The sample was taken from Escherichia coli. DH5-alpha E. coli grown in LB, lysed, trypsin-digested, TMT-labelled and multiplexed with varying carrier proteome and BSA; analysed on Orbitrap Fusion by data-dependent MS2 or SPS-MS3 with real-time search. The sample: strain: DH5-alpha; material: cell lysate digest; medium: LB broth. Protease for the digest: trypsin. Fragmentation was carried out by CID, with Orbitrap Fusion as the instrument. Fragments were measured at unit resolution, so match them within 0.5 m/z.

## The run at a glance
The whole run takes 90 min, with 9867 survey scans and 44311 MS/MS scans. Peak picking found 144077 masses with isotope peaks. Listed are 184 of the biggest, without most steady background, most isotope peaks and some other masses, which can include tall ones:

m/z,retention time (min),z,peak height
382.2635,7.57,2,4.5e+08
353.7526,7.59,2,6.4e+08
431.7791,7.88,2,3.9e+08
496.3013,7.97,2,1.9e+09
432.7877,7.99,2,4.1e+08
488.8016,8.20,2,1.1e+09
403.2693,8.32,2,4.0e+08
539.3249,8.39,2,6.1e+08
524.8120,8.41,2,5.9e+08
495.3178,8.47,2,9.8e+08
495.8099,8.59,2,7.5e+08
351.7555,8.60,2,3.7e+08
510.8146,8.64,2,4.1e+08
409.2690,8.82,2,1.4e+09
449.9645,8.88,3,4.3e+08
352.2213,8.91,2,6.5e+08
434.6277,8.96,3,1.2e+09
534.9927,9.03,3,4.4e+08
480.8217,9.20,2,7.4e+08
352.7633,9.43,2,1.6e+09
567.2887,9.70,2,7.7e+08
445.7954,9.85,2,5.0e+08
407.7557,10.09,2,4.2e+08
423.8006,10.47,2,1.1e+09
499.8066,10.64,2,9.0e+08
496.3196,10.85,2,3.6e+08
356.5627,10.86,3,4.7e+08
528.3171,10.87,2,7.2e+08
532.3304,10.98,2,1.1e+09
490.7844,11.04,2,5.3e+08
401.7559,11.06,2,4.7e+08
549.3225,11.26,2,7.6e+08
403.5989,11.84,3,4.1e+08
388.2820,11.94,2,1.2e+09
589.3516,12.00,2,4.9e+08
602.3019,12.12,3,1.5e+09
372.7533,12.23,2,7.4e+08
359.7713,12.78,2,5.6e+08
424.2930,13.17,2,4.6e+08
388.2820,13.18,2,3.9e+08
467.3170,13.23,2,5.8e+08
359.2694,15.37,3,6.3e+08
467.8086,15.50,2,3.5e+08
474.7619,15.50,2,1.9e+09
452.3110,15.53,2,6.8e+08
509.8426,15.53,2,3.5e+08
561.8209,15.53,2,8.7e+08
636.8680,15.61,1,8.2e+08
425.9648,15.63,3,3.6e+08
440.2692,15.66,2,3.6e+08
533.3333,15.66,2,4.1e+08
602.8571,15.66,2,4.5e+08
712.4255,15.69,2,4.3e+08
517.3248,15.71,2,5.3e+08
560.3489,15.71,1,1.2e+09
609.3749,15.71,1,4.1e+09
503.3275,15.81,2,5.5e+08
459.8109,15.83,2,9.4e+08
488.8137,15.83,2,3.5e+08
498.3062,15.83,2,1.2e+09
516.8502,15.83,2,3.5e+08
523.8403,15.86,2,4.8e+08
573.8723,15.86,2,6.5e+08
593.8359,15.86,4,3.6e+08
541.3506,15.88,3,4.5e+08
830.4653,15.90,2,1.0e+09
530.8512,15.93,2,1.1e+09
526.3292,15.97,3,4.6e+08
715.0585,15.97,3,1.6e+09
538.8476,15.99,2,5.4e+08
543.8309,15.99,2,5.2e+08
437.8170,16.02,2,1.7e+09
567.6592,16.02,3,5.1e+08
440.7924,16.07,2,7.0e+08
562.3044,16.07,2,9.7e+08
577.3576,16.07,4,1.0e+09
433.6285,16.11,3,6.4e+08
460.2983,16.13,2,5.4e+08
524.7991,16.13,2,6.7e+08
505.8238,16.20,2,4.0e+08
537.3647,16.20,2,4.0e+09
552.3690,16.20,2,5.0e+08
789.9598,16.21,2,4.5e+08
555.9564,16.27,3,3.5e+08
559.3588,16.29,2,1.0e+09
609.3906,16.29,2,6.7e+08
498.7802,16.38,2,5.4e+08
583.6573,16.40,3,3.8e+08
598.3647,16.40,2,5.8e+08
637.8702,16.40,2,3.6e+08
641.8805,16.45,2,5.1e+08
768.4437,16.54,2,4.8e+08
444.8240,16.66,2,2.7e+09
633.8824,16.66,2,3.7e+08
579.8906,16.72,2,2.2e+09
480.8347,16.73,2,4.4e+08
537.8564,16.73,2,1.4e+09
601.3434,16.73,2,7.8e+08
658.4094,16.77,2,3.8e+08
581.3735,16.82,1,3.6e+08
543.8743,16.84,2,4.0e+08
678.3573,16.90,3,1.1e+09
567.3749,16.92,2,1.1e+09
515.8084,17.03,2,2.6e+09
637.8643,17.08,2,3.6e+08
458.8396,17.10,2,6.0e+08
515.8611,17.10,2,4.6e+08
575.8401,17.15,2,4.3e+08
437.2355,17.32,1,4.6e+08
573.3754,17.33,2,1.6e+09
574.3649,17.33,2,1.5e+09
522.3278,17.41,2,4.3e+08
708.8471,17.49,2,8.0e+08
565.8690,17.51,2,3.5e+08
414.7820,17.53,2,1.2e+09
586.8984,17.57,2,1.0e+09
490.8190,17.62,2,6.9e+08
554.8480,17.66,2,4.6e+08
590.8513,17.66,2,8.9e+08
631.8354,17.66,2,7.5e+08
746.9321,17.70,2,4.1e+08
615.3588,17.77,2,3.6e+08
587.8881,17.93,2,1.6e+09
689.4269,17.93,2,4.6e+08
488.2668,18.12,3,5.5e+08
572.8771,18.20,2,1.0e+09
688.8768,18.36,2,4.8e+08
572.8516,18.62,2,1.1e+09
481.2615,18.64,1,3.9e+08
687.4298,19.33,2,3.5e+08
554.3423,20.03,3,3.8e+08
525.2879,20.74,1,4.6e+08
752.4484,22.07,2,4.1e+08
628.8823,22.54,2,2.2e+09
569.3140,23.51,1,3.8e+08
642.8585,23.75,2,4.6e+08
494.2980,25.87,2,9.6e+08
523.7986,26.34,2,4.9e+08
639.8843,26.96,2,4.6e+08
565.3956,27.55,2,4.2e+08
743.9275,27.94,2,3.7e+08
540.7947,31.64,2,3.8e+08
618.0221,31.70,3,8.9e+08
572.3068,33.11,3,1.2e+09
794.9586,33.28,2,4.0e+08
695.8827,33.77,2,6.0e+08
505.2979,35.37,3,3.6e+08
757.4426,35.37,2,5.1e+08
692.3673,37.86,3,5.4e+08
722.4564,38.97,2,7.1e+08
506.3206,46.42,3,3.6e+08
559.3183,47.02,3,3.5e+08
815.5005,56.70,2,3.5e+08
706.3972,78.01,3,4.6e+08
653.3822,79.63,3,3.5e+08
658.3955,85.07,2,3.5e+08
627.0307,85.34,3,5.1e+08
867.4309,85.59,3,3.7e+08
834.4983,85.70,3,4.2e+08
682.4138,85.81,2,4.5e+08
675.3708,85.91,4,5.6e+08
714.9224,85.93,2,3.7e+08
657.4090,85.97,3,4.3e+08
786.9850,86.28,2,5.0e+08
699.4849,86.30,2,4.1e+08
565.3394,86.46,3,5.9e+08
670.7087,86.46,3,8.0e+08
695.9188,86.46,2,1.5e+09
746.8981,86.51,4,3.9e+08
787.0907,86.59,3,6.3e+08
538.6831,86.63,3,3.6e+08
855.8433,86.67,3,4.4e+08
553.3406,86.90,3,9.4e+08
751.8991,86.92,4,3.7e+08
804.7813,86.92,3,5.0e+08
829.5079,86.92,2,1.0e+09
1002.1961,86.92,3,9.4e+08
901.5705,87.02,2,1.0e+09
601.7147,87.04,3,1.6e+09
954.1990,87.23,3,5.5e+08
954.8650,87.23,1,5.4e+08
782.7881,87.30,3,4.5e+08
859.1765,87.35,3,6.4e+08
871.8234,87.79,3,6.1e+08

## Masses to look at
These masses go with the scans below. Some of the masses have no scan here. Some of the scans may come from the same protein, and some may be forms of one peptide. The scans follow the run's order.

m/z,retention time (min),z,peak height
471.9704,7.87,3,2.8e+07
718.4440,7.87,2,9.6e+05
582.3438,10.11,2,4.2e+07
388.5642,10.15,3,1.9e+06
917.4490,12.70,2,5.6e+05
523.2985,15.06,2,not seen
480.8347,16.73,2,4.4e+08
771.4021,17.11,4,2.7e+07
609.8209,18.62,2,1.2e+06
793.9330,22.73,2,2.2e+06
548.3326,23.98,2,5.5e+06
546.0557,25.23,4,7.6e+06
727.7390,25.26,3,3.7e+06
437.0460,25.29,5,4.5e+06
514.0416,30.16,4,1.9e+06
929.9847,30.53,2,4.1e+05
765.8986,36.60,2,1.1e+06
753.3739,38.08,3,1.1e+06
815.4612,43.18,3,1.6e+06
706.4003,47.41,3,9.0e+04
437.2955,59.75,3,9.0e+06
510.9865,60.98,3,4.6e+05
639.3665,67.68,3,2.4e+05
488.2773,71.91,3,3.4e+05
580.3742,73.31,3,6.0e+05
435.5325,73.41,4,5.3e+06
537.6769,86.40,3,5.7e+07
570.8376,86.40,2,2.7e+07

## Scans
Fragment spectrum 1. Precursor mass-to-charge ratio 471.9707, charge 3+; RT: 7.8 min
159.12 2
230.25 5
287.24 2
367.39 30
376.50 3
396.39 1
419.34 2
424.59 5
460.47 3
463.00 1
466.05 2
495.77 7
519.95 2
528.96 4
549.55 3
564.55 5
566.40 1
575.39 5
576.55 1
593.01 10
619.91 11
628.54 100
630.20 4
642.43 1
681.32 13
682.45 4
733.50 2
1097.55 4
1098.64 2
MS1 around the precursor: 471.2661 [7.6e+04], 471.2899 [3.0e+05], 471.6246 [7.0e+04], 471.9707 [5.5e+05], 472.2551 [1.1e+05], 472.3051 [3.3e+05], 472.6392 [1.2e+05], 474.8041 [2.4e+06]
Peaks accounted for:
mz,ion
376.50,y1
367.39,y2^2
460.47,y4^2
495.77,y5^2
564.55,y6^2
424.59,b2
566.40,b4
681.32,b5
682.45,b5 iso1
Peptide call: (tmt)-GHAADK(tmt)K(tmt)
Conf.: confident
Protein: Small ribosomal subunit protein uS19 (rpsS, P0A7U5)

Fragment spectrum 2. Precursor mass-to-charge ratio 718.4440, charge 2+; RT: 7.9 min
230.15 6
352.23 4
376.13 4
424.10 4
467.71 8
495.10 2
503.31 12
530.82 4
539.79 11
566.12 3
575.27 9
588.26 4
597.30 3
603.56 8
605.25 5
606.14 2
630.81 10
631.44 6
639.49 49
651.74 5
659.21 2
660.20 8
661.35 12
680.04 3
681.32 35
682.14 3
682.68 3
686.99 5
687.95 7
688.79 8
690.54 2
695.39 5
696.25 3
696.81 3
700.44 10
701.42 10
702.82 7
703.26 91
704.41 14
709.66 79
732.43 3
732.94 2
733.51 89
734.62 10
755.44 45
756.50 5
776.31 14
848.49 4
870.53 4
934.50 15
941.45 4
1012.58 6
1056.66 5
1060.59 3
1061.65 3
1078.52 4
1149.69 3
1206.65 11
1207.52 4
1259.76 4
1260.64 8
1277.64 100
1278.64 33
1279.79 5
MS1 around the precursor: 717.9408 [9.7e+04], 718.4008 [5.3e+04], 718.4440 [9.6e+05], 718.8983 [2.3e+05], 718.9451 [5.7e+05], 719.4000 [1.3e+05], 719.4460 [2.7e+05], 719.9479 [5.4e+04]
Against scan 1, this peptide measures about 21.98 Da heavier. Shared peaks include that scan's b2 and y1. Moved by the same mass, divided by the ion's charge: scan 1's b5 to 703.26, y6^2 to 575.27.
Peaks accounted for:
mz,ion
376.13,y1
733.51,y2
870.53,y3
941.45,y4
1012.58,y5
1149.69,y6
575.27,y6^2
424.10,b2
495.10,b3
703.26,b5
1060.59,b6
709.66,p-H2O^2
704.41,b5 iso1
734.62,y2 iso1
Peptide call: (tmt)-GHAADK(tmt)K(tmt) and a sodium ion in place of a proton (+21.982 Da), position not fixed by the fragments
Conf.: probable
Protein: Small ribosomal subunit protein uS19 (rpsS, P0A7U5)

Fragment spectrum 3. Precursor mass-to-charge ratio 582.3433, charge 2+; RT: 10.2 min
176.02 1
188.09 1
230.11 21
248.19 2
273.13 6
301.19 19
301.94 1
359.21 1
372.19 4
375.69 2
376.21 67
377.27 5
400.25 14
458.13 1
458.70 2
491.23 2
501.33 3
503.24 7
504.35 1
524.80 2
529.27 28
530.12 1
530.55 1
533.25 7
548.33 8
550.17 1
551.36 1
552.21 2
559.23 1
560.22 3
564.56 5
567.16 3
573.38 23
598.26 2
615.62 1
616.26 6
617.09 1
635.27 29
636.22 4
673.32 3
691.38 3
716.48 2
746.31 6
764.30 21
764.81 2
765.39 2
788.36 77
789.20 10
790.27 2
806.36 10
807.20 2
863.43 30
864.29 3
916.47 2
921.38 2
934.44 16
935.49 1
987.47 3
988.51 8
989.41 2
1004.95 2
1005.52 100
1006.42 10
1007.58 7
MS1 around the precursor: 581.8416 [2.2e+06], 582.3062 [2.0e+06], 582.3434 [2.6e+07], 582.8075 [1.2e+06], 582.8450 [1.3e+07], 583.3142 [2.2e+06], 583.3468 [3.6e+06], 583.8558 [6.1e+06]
Peaks accounted for:
mz,ion
376.21,y1
548.33,y3
635.27,y4
764.30,y5
863.43,y6
301.19,b1
400.25,b2
529.27,b3
616.26,b4
673.32,b5
788.36,b6
746.31,y5-H2O
273.13,a1
372.19,a2
501.33,a3
573.38,p-H2O^2
377.27,y1 iso1
530.12,b3 iso1
617.09,b4 iso1
636.22,y4 iso1
789.20,b6 iso1
864.29,y6 iso1
Peptide call: (tmt)-AVESGDK(tmt)
Conf.: confident
Protein: Small ribosomal subunit protein uS19 (rpsS, P0A7U5)

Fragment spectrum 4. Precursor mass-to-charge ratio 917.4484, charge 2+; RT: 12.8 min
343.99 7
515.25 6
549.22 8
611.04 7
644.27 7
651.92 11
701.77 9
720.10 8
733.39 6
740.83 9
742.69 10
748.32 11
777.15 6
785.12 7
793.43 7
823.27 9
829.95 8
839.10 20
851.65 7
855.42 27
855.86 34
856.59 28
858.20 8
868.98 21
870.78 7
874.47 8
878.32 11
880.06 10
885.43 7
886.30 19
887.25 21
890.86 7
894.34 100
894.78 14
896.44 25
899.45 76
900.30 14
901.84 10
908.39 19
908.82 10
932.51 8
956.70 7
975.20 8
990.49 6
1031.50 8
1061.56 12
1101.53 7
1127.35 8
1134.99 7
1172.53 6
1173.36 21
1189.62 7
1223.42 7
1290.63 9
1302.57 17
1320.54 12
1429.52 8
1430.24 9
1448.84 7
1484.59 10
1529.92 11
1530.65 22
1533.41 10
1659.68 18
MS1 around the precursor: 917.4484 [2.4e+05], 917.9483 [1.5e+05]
Peaks accounted for: -
Peptide call: unidentified

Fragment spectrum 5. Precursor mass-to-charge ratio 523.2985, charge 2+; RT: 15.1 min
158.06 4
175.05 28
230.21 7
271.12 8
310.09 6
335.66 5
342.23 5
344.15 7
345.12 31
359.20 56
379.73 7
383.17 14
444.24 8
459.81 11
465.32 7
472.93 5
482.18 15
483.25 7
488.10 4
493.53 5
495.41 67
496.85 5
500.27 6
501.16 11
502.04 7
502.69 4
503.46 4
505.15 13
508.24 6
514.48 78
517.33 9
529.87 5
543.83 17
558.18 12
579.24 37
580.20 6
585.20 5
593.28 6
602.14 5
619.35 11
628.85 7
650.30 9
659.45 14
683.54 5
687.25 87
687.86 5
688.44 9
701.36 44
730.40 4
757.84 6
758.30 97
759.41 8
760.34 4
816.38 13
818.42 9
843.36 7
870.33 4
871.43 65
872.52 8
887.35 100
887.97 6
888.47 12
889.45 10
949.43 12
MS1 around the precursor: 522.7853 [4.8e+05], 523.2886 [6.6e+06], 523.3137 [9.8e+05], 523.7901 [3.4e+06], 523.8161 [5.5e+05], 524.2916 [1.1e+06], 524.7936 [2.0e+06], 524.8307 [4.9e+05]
Peaks accounted for:
mz,ion
175.05,y1
359.20,y3
701.36,y6
345.12,b1
444.24,b2
558.18,b3
687.25,b4
758.30,b5
871.43,b6
158.06,y1-NH3
271.12,y2-NH3
585.20,y5-NH3
514.48,p-H2O^2
759.41,b5 iso1
872.52,b6 iso1
Peptide call: (tmt)-DVNEAIR
Conf.: confident
Protein: Ketol-acid reductoisomerase (NADP(+)) (ilvC, P05793)

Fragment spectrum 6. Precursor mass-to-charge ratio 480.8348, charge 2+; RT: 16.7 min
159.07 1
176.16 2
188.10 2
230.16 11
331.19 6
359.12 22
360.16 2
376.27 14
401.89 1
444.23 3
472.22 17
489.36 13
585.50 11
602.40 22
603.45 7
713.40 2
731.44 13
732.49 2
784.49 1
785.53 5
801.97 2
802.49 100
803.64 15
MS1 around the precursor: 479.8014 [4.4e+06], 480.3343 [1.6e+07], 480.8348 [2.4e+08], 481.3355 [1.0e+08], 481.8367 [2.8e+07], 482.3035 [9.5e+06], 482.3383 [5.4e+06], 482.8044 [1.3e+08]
Peaks accounted for: -
Peptide call: no reliable match

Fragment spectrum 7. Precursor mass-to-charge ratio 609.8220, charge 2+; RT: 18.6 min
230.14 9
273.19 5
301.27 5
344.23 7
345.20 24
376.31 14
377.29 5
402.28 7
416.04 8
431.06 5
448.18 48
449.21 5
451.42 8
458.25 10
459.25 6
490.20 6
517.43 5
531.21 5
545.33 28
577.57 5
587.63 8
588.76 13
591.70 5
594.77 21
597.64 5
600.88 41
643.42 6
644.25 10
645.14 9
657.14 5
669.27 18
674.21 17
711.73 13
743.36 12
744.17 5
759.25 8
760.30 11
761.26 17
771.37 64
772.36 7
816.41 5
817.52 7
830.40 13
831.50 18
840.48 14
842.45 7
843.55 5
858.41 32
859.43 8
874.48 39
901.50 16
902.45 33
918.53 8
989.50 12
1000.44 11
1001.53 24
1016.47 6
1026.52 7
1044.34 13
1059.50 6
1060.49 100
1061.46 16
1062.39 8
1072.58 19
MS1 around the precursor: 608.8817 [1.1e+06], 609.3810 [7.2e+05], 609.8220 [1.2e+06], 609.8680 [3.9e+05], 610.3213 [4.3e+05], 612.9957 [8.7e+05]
Peaks accounted for:
mz,ion
448.18,y3
674.21,y5
761.26,y6
874.48,y7
345.20,b1
458.25,b2
545.33,b3
771.37,b5
858.41,b6
1044.34,b7
344.23,y2-NH3
840.48,b6-H2O
1026.52,b7-H2O
517.43,a3
830.40,a6
1016.47,a7
743.36,y6-H2O or a5
600.88,p-H2O^2
449.21,y3 iso1
772.36,b5 iso1
859.43,b6 iso1
Peptide call: (tmt)-DLSPESWR
Conf.: confident
Protein: Glutathione/L-cysteine transport system ATP-binding/permease protein CydD (cydD, P29018)

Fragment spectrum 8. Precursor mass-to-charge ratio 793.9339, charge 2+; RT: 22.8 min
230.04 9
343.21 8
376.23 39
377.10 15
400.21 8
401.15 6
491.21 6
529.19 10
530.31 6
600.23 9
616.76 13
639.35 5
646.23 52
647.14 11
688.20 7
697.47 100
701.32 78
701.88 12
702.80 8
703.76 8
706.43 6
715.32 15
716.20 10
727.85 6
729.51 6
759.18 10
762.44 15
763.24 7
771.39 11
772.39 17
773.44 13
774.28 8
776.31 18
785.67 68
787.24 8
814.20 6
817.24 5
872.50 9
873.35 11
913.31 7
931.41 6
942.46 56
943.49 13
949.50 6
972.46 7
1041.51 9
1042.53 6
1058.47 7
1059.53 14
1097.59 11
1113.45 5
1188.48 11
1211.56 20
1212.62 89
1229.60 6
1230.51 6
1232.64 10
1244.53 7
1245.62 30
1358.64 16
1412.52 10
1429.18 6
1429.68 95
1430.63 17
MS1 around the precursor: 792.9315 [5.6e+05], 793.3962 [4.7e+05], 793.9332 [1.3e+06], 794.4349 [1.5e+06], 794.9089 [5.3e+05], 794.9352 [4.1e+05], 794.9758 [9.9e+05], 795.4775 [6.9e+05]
Peaks accounted for:
mz,ion
376.23,y1
491.21,y2
1058.47,y6
1244.53,y8
343.21,b1
400.21,b2
529.19,b3
949.50,b6
1211.56,b8
913.31,y5-NH3
1041.51,y6-NH3
639.35,b4-H2O
931.41,b6-H2O
1042.53,y6-NH3 iso1
Peptide call: (tmt)-IGEQEYFDK(tmt)
Conf.: likely
Protein: Ketol-acid reductoisomerase (NADP(+)) (ilvC, P05793), if the peptide is right

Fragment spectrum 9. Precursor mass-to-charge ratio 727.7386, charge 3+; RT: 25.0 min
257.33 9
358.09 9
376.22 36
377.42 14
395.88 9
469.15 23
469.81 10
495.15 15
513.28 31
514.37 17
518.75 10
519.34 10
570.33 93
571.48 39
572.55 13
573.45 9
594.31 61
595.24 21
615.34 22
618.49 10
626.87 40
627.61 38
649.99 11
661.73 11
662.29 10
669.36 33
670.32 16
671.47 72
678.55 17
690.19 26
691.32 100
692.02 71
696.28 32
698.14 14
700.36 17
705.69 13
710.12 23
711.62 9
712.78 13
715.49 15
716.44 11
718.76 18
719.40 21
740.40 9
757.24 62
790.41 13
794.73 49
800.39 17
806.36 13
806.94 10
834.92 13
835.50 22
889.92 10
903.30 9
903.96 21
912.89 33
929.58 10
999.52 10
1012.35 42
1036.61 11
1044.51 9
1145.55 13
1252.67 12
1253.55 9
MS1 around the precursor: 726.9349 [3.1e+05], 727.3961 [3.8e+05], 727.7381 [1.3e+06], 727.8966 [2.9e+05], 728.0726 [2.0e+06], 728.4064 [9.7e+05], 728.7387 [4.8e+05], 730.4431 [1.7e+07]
Peaks accounted for:
mz,ion
376.22,y1
513.28,y2
257.33,y2^2
570.33,y3
669.36,y4
800.39,y5
929.58,y6
1044.51,y7
1145.55,y8
696.28,y10^2
794.73,y12^2
912.89,y14^2
358.09,b1
495.15,b2
594.31,b3
790.41,b5
395.88,b5^2
469.15,b6^2
1036.61,b7
518.75,b7^2
1252.67,b9
626.87,b9^2
757.24,b11^2
806.36,b12^2
691.32,b4 or b10^2
834.92,b13^2 or y13-H2O^2
571.48,y3 iso1
595.24,b3 iso1
670.32,y4 iso1
1253.55,b9 iso1
Peptide call: (tmt)-QHVPVFVTDEMVGHK(tmt)
Conf.: confident
Protein: Small ribosomal subunit protein uS19 (rpsS, P0A7U5)

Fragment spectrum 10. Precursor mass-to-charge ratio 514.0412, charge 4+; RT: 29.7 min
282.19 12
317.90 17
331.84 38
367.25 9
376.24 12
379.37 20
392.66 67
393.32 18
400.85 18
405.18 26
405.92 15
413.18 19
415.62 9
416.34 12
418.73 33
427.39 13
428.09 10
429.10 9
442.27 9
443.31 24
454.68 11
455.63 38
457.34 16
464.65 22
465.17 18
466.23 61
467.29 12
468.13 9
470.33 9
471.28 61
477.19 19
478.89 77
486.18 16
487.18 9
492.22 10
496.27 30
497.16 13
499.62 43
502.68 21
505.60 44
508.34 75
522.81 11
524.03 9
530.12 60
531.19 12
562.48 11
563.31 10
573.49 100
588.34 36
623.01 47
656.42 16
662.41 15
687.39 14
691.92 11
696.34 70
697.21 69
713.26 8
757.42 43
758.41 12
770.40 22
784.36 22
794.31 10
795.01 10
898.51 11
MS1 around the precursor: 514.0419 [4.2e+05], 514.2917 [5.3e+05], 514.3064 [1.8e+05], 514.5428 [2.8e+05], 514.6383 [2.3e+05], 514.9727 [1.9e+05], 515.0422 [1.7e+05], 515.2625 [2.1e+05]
Against scan 9, the neutral mass is about 128.06 Da lighter. The peaks in common include scan 9's y1 and y10^2. Shifted by that mass, divided by the ion's charge: scan 9's b2 to 367.25 (b1 here), b3 to 466.23 (b2 here), b5 to 662.41 (b4 here), b5^2 to 331.84 (b4^2 here).
Peaks accounted for:
mz,ion
376.24,y1
522.81,y7^2
573.49,y8^2
623.01,y9^2
696.34,y10^2
530.12,y12^3
367.25,b1
466.23,b2
282.19,b3^2
662.41,b4
331.84,b4^2
505.60,b7^2
496.27,y2-NH3 or b7-H2O^2
467.29,b2 iso1
Peptide call: (tmt)-HVPVFVTDEMVGHK(tmt)
Conf.: confident
Protein: Small ribosomal subunit protein uS19 (rpsS, P0A7U5)

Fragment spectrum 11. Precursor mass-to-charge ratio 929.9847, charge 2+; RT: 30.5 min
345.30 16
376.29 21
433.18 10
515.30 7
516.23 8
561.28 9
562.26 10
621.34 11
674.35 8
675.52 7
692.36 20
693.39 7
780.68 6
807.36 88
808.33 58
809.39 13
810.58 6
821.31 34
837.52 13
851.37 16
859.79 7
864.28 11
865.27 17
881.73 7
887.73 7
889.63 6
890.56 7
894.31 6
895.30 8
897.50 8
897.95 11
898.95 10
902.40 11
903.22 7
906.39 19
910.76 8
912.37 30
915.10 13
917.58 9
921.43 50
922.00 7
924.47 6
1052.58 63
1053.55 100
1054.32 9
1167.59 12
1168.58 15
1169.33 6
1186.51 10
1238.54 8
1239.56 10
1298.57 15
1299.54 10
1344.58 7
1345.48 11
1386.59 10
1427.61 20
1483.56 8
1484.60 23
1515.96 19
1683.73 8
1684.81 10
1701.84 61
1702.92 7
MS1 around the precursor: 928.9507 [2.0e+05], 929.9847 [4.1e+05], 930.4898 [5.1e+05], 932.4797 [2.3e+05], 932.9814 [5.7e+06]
Peaks accounted for:
mz,ion
376.29,y1
433.18,y2
561.28,y3
837.52,y5
924.47,y6
1052.58,y8
1167.59,y9
1238.54,y10
345.30,b1
621.34,b3
692.36,b4
807.36,b5
864.28,b6
1298.57,b10
1483.56,b12
921.43,p-H2O^2
808.33,b5 iso1
1299.54,b10 iso1
Peptide call: (tmt)-DEFADGASYLQGK(tmt)
Conf.: confident
Protein: Ketol-acid reductoisomerase (NADP(+)) (ilvC, P05793)

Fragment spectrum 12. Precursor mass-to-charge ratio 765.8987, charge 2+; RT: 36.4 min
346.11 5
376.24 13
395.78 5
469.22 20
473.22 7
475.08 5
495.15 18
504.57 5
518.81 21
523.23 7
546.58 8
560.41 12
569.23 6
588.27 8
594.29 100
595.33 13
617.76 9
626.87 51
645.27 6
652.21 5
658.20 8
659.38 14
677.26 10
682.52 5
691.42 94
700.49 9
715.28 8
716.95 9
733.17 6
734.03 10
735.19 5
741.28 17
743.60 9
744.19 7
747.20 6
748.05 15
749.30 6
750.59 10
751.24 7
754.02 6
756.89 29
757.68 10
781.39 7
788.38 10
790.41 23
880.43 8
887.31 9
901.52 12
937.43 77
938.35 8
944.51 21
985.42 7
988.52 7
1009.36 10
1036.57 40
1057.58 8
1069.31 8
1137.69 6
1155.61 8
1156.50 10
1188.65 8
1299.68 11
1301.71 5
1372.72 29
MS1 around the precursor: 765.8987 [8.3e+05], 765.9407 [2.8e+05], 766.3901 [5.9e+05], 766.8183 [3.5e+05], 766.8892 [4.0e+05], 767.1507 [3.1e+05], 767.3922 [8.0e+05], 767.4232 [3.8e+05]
Relative to scan 9, the neutral mass is about 650.41 Da lighter. Shared peaks include that scan's b5, b6^2, b7^2 and b9^2. Shifted by that mass: that scan's y8 to 495.15 (y4 here).
Peaks accounted for:
mz,ion
495.15,y4
741.28,y6
937.43,y8
691.42,b4
790.41,b5
469.22,b6^2
518.81,b7^2
1137.69,b8
626.87,b9^2
1155.61,y10-H2O
594.29,b3 or y5
1036.57,y9 or b7
756.89,p-H2O^2
938.35,y8 iso1
Peptide call: (tmt)-QHVPVFVTDEM
Conf.: confident
Protein: Small ribosomal subunit protein uS19 (rpsS, P0A7U5)

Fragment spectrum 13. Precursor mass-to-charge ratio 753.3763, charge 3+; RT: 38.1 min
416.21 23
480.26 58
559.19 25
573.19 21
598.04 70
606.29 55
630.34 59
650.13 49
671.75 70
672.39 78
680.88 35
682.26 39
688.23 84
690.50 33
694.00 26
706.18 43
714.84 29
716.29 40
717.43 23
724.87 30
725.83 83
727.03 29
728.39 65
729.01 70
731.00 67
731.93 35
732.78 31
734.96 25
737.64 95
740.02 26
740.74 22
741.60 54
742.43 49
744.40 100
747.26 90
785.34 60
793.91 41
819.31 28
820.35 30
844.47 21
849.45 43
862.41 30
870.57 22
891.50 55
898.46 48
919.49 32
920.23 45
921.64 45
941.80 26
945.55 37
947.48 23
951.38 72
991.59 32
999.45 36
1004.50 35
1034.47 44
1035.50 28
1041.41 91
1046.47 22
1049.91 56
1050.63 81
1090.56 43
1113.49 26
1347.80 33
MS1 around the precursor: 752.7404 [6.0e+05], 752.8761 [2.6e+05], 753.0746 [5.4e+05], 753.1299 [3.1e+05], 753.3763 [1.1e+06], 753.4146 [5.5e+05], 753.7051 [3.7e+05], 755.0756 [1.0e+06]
Peaks accounted for:
mz,ion
672.39,y5
785.34,y6
898.46,y7
999.45,y8
1113.49,y9
650.13,y10^2
416.21,b2
716.29,b4
844.47,b5
480.26,b6^2
573.19,b7^2
630.34,b8^2
680.88,b9^2
737.64,b10^2
793.91,b11^2
717.43,b4 iso1
Peptide call: (tmt)-EGYHQDWNTLIYNYGR
Conf.: confident
Protein: 1,4-alpha-glucan branching enzyme GlgB (glgB, Q8X6X6)

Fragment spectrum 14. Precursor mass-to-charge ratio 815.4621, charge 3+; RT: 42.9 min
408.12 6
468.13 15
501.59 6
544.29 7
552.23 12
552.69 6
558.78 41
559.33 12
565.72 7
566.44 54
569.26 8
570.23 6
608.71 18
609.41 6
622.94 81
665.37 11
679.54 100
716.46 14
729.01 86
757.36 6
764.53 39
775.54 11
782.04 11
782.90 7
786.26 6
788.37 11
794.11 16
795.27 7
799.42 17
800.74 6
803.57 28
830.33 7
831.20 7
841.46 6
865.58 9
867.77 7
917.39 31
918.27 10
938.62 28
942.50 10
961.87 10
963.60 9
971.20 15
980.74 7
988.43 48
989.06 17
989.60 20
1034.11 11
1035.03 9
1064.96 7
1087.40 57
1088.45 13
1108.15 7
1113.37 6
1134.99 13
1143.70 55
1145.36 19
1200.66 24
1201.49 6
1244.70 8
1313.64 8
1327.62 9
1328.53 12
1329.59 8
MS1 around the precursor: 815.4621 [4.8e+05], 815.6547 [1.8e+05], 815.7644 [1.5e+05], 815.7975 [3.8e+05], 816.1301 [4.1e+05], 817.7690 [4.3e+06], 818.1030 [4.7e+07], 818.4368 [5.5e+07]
Peaks accounted for:
mz,ion
468.13,y4
569.26,y5
716.46,y6
830.33,y7
917.39,y8
988.43,y9
544.29,y10^2
1200.66,y11
1313.64,y12
566.44,b6^2
1244.70,b7
622.94,b7^2
679.54,b8^2
729.01,b9^2
764.53,b10^2
938.62,b13^2
989.06,b14^2
552.23,y5-NH3
1113.37,b6-H2O
1087.40,y10 or b16^2
918.27,y8 iso1
1201.49,y11 iso1
Peptide call: (tmt)-DK(tmt)EGNEIIVASNFTPVPR
Conf.: confident
Protein: 1,4-alpha-glucan branching enzyme GlgB (glgB, Q8X6X6)

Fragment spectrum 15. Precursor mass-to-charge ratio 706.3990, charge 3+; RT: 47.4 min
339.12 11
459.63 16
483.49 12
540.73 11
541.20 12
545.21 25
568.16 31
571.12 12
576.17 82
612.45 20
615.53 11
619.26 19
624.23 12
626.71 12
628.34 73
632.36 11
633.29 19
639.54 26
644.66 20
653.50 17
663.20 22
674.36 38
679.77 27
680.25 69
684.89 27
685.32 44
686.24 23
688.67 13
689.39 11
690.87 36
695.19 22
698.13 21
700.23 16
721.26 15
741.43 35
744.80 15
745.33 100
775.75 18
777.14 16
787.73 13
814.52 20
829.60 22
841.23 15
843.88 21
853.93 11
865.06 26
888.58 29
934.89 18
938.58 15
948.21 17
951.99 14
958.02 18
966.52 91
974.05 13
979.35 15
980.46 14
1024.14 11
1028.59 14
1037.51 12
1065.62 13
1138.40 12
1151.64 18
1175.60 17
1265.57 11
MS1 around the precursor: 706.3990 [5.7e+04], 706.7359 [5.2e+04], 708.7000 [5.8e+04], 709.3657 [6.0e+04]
Peaks accounted for:
mz,ion
628.34,y6
741.43,y7
966.52,y9
540.73,y10^2
1265.57,y12
633.29,y12^2
1037.51,b7
1151.64,b8
576.17,b8^2
745.33,b11^2
829.60,b13^2
865.06,b14^2
339.12,a1
Peptide call: (tmt)-HLSWVGQNPQLPAATLR
Conf.: confident
Protein: Glutathione/L-cysteine transport system ATP-binding/permease protein CydD (cydD, P29018)

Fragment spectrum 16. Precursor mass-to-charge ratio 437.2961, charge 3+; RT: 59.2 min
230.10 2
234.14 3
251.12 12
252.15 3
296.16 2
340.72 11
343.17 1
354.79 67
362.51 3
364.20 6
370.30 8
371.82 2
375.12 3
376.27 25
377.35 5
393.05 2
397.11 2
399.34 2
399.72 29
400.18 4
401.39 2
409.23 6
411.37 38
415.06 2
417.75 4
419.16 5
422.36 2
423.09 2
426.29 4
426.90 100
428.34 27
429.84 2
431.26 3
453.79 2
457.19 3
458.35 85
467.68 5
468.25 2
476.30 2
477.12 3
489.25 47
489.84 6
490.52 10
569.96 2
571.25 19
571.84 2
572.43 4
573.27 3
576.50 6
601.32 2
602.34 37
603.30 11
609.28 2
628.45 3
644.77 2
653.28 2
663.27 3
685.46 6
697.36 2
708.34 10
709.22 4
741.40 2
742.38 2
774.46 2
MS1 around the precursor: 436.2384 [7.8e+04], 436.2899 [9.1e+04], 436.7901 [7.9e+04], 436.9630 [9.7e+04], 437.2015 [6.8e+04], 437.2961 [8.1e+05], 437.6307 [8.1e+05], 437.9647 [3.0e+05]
Peaks accounted for:
mz,ion
376.27,y1
489.25,y2
602.34,y3
370.30,y4^2
426.90,y5^2
458.35,b2
571.25,b3
708.34,b4
354.79,b4^2
411.37,b5^2
377.35,y1 iso1
603.30,y3 iso1
709.22,b4 iso1
Peptide call: (tmt)-IDLHLLK(tmt)
Conf.: confident
Protein: Small ribosomal subunit protein uS19 (rpsS, P0A7U5)

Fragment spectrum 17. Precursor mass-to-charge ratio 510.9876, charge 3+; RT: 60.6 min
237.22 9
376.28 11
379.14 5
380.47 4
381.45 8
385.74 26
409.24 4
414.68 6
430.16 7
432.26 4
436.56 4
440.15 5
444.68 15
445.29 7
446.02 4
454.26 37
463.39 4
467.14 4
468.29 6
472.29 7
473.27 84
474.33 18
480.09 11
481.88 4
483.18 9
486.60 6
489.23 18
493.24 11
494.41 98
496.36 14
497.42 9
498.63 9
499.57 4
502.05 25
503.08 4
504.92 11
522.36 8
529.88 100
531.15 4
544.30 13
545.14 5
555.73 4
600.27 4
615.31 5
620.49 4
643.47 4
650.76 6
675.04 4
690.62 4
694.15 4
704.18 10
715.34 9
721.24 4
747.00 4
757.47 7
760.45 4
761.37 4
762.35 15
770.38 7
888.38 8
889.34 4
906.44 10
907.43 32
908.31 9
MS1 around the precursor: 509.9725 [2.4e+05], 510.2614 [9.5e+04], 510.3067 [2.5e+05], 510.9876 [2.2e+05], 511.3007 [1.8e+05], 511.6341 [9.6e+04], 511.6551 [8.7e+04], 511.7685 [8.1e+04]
Peaks accounted for:
mz,ion
376.28,y1
473.27,y2
237.22,y2^2
544.30,y3
643.47,y4
757.47,b5
888.38,b6
444.68,b6^2
494.41,b7^2
529.88,b8^2
430.16,a2
504.92,p-H2O^3
474.33,y2 iso1
545.14,y3 iso1
889.34,b6 iso1
Peptide call: (tmt)-DITVVMVAPK(tmt)
Conf.: confident
Protein: Ketol-acid reductoisomerase (NADP(+)) (ilvC, P05793)

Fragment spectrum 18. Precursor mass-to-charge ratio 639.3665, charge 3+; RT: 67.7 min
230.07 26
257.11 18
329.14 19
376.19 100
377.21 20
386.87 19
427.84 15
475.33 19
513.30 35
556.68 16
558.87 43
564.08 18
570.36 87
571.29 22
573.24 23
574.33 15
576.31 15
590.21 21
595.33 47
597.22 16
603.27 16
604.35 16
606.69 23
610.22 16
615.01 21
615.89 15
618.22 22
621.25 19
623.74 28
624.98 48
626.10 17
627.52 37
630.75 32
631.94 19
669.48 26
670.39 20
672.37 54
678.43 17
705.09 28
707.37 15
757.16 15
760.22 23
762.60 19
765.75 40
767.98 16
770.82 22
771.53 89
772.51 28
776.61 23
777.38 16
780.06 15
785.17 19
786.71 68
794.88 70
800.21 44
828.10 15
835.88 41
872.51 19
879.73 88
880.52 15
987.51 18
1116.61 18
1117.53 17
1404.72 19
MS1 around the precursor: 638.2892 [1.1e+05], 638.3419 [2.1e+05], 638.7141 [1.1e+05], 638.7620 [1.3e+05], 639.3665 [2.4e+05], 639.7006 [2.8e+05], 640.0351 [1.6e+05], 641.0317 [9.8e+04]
Relative to scan 10, the neutral mass is about 137.06 Da lighter. Recurring here: that scan's y1 and y8^2. Moved by the same mass: that scan's b2 to 329.14 (b1 here).
Peaks accounted for:
mz,ion
376.19,y1
513.30,y2
257.11,y2^2
570.36,y3
669.48,y4
800.21,y5
573.24,y8^2
794.88,y12^2
329.14,b1
672.37,b4
771.53,b5
872.51,b6
987.51,b7
1116.61,b8
558.87,b8^2
770.82,b12^2
427.84,b6-H2O^2
377.21,y1 iso1
571.29,y3 iso1
772.51,b5 iso1
Peptide call: (tmt)-VPVFVTDEMVGHK(tmt)
Conf.: confident
Protein: Small ribosomal subunit protein uS19 (rpsS, P0A7U5)

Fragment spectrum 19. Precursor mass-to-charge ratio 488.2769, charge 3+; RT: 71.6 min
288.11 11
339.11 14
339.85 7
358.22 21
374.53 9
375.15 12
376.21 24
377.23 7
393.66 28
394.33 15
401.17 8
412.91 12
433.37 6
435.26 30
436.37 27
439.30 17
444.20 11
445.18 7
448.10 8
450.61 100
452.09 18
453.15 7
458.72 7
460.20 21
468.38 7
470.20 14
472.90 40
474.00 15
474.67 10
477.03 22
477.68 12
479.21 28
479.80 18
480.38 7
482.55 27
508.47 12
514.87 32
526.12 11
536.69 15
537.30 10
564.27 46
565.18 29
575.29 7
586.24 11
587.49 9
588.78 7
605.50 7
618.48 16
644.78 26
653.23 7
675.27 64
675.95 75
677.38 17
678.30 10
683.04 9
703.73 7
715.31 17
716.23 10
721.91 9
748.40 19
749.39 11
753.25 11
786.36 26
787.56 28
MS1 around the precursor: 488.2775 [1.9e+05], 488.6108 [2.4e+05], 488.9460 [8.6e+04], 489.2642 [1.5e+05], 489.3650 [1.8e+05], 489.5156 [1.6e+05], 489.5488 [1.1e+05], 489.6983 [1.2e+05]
Peaks accounted for:
mz,ion
288.11,y2
435.26,y3
564.27,y4
677.38,y5
339.11,y5^2
748.40,y6
439.30,y7^2
586.24,b3
715.31,b4
786.36,b5
393.66,b5^2
450.61,b6^2
514.87,b7^2
644.78,b9^2
749.39,y6 iso1
Peptide call: (tmt)-ENLEAIEFLR
Conf.: confident
Protein: 1,4-alpha-glucan branching enzyme GlgB (glgB, Q8X6X6)

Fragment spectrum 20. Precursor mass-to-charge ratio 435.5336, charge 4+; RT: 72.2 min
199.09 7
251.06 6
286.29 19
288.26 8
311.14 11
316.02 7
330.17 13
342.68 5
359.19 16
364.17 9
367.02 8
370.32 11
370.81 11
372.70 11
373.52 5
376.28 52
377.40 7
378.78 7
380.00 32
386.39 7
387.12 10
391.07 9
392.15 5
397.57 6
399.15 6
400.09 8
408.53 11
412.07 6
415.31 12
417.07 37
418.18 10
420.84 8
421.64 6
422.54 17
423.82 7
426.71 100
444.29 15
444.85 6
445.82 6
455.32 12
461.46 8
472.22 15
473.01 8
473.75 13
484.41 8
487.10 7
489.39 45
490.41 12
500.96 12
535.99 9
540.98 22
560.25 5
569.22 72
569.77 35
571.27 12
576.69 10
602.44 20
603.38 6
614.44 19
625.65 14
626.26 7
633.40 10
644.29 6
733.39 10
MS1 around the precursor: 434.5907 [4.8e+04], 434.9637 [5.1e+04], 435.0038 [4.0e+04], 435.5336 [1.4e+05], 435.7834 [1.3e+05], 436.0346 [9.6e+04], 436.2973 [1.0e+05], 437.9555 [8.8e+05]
Relative to scan 16, this peptide measures about 429.24 Da heavier. The peaks in common include that scan's y1, y2, y3, y4^2 and y5^2. Moved by the same mass, divided by the ion's charge: scan 16's b4^2 to 569.22 (b8^2 here).
Peaks accounted for:
mz,ion
376.28,y1
489.39,y2
602.44,y3
370.32,y4^2
426.71,y5^2
540.98,y7^2
614.44,y8^2
415.31,b2
444.29,b6^2
500.96,b7^2
569.22,b8^2
380.00,b8^3
330.17,b4^2 or a1
387.12,b5^2 or a2
377.40,y1 iso1
490.41,y2 iso1
603.38,y3 iso1
Peptide call: K(tmt)GPFIDLHLLK(tmt)
Conf.: likely
Not ruled out: (tmt)-KGPFIDLHLLK(tmt), unlikely
Localization is not certain.
Protein: Small ribosomal subunit protein uS19 (rpsS, P0A7U5)

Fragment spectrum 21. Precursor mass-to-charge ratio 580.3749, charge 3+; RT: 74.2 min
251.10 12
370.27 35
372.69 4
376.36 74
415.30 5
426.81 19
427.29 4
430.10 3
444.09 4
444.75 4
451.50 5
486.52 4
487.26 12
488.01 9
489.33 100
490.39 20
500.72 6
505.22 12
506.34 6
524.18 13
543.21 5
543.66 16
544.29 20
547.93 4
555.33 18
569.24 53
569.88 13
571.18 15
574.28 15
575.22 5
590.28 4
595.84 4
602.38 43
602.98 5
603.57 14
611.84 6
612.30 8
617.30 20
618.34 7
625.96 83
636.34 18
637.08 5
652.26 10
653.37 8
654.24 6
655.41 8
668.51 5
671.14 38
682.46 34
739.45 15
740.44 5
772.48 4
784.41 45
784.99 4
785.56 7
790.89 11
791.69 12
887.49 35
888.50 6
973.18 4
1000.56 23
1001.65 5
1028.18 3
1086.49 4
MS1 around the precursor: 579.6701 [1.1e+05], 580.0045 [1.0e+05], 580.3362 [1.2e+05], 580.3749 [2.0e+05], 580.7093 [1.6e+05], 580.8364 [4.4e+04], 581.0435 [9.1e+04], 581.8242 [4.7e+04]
Compared with scan 16, this peptide measures about 429.24 Da heavier. Shared peaks include that scan's y1, y2, y3, y4^2 and y5^2. Shifted by that mass, divided by the ion's charge: that scan's b2 to 887.49 (b6 here), b3 to 1000.56 (b7 here), b4^2 to 569.24 (b8^2 here), b5^2 to 625.96 (b9^2 here).
Peaks accounted for:
mz,ion
376.36,y1
489.33,y2
602.38,y3
739.45,y4
370.27,y4^2
426.81,y5^2
415.30,b2
772.48,b5
887.49,b6
1000.56,b7
500.72,b7^2
569.24,b8^2
625.96,b9^2
682.46,b10^2
617.30,b9-NH3^2 or b9-H2O^2
490.39,y2 iso1
740.44,y4 iso1
888.50,b6 iso1
1001.65,b7 iso1
Peptide call: K(tmt)GPFIDLHLLK(tmt)
Conf.: probable
Not ruled out: (tmt)-KGPFIDLHLLK(tmt), unlikely
Localization is not certain.
Protein: Small ribosomal subunit protein uS19 (rpsS, P0A7U5)

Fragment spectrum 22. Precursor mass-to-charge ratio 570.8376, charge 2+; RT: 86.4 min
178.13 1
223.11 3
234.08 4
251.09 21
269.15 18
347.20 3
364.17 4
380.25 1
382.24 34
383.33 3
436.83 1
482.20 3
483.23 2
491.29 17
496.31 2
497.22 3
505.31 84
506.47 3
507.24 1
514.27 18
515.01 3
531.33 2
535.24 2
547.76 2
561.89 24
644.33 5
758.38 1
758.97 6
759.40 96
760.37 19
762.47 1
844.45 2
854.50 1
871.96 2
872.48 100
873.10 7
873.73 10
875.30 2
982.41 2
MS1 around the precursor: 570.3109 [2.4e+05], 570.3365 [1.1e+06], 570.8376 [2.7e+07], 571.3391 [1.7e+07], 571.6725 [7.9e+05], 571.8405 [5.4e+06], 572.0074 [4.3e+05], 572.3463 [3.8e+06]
Peaks accounted for:
mz,ion
269.15,y2
382.24,y3
497.22,y4
531.33,b3
644.33,b4
759.40,b5
872.48,b6
505.31,b7^2
251.09,y2-H2O
364.17,y3-H2O
514.27,b3-NH3
844.45,a6
561.89,p-H2O^2
383.33,y3 iso1
760.37,b5 iso1
Peptide call: (tmt)-GPFIDLHL
Conf.: confident
Protein: Small ribosomal subunit protein uS19 (rpsS, P0A7U5)

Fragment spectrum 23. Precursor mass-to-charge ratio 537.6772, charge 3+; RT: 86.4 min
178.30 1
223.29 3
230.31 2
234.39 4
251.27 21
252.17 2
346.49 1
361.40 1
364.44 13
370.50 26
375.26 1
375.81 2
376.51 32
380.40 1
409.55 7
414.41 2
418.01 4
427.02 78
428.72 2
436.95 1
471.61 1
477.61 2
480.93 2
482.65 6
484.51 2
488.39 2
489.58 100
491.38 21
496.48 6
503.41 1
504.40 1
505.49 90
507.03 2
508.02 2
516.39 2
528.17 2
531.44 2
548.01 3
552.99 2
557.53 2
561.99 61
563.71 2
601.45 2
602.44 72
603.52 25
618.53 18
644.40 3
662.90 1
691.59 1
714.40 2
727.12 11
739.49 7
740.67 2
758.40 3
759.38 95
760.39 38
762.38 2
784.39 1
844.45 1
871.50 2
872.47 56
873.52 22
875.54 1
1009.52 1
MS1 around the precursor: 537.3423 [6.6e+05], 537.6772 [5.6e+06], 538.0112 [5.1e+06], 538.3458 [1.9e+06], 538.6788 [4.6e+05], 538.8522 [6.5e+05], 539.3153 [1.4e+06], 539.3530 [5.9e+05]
Relative to scan 21, this peptide measures about 128.09 Da lighter. The peaks in common include scan 21's y3, y4, y4^2 and y5^2. Shifted by that mass, divided by the ion's charge: scan 21's b5 to 644.40 (b4 here), b6 to 759.38 (b5 here), b7 to 872.47 (b6 here), b8^2 to 505.49 (b7^2 here), b9^2 to 561.99 (b8^2 here).
Peaks accounted for:
mz,ion
602.44,y3
739.49,y4
370.50,y4^2
427.02,y5^2
644.40,b4
759.38,b5
872.47,b6
1009.52,b7
505.49,b7^2
561.99,b8^2
618.53,b9^2
496.48,b7-H2O^2
552.99,b8-H2O^2
603.52,y3 iso1
740.67,y4 iso1
760.39,b5 iso1
873.52,b6 iso1
Peptide call: (tmt)-GPFIDLHLLK(tmt)
Conf.: confident
Protein: Small ribosomal subunit protein uS19 (rpsS, P0A7U5)

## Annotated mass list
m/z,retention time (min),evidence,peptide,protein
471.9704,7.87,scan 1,(tmt)-GHAADK(tmt)K(tmt),rpsS
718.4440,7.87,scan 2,(tmt)-GHAADK(tmt)K(tmt) with a sodium ion in place of a proton (+21.982 Da) (unlocalised),rpsS
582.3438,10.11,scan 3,(tmt)-AVESGDK(tmt),rpsS
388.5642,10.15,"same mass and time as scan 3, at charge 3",(tmt)-AVESGDK(tmt),rpsS
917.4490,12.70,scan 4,unknown,-
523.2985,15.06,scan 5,(tmt)-DVNEAIR,ilvC
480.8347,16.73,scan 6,unknown,-
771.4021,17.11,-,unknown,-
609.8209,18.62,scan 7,(tmt)-DLSPESWR,cydD
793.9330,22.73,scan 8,(tmt)-IGEQEYFDK(tmt) (uncertain),"ilvC, if the peptide is right"
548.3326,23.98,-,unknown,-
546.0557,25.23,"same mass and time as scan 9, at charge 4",(tmt)-QHVPVFVTDEMVGHK(tmt),rpsS
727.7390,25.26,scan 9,(tmt)-QHVPVFVTDEMVGHK(tmt),rpsS
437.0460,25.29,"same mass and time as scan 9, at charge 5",(tmt)-QHVPVFVTDEMVGHK(tmt),rpsS
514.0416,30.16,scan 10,(tmt)-HVPVFVTDEMVGHK(tmt),rpsS
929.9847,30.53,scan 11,(tmt)-DEFADGASYLQGK(tmt),ilvC
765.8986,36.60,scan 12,(tmt)-QHVPVFVTDEM,rpsS
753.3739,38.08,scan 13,(tmt)-EGYHQDWNTLIYNYGR,glgB
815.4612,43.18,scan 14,(tmt)-DK(tmt)EGNEIIVASNFTPVPR,glgB
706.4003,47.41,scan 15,(tmt)-HLSWVGQNPQLPAATLR,cydD
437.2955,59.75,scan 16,(tmt)-IDLHLLK(tmt),rpsS
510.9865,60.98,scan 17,(tmt)-DITVVMVAPK(tmt),ilvC
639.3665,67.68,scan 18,(tmt)-VPVFVTDEMVGHK(tmt),rpsS
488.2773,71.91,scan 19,(tmt)-ENLEAIEFLR,glgB
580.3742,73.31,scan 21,K(tmt)GPFIDLHLLK(tmt) (site uncertain),rpsS
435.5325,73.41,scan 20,K(tmt)GPFIDLHLLK(tmt) (site uncertain),rpsS
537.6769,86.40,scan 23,(tmt)-GPFIDLHLLK(tmt),rpsS
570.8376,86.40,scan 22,(tmt)-GPFIDLHL,rpsS

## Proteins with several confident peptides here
- Scans 1, 2, 3, 9, 10, 12, 16, 18, 20, 21, 22 and 23: 10 peptides of Small ribosomal subunit protein uS19 (rpsS, P0A7U5). These scans cover residues 7-17, 22-28, 56-70 and 82-88 of its 92 residues.
- Scans 5, 11 and 17: 3 peptides of Ketol-acid reductoisomerase (NADP(+)) (ilvC, P05793). These scans cover residues 26-38, 146-155 and 460-466 of its 491 residues. Scan 8 may belong here too.
- Scans 7 and 15: 2 peptides of Glutathione/L-cysteine transport system ATP-binding/permease protein CydD (cydD, P29018). These scans cover residues 415-422 and 424-440 of its 588 residues.
- Scans 13, 14 and 19: 3 peptides of 1,4-alpha-glucan branching enzyme GlgB (glgB, Q8X6X6). These scans cover residues 364-379, 431-440 and 645-662 of its 728 residues.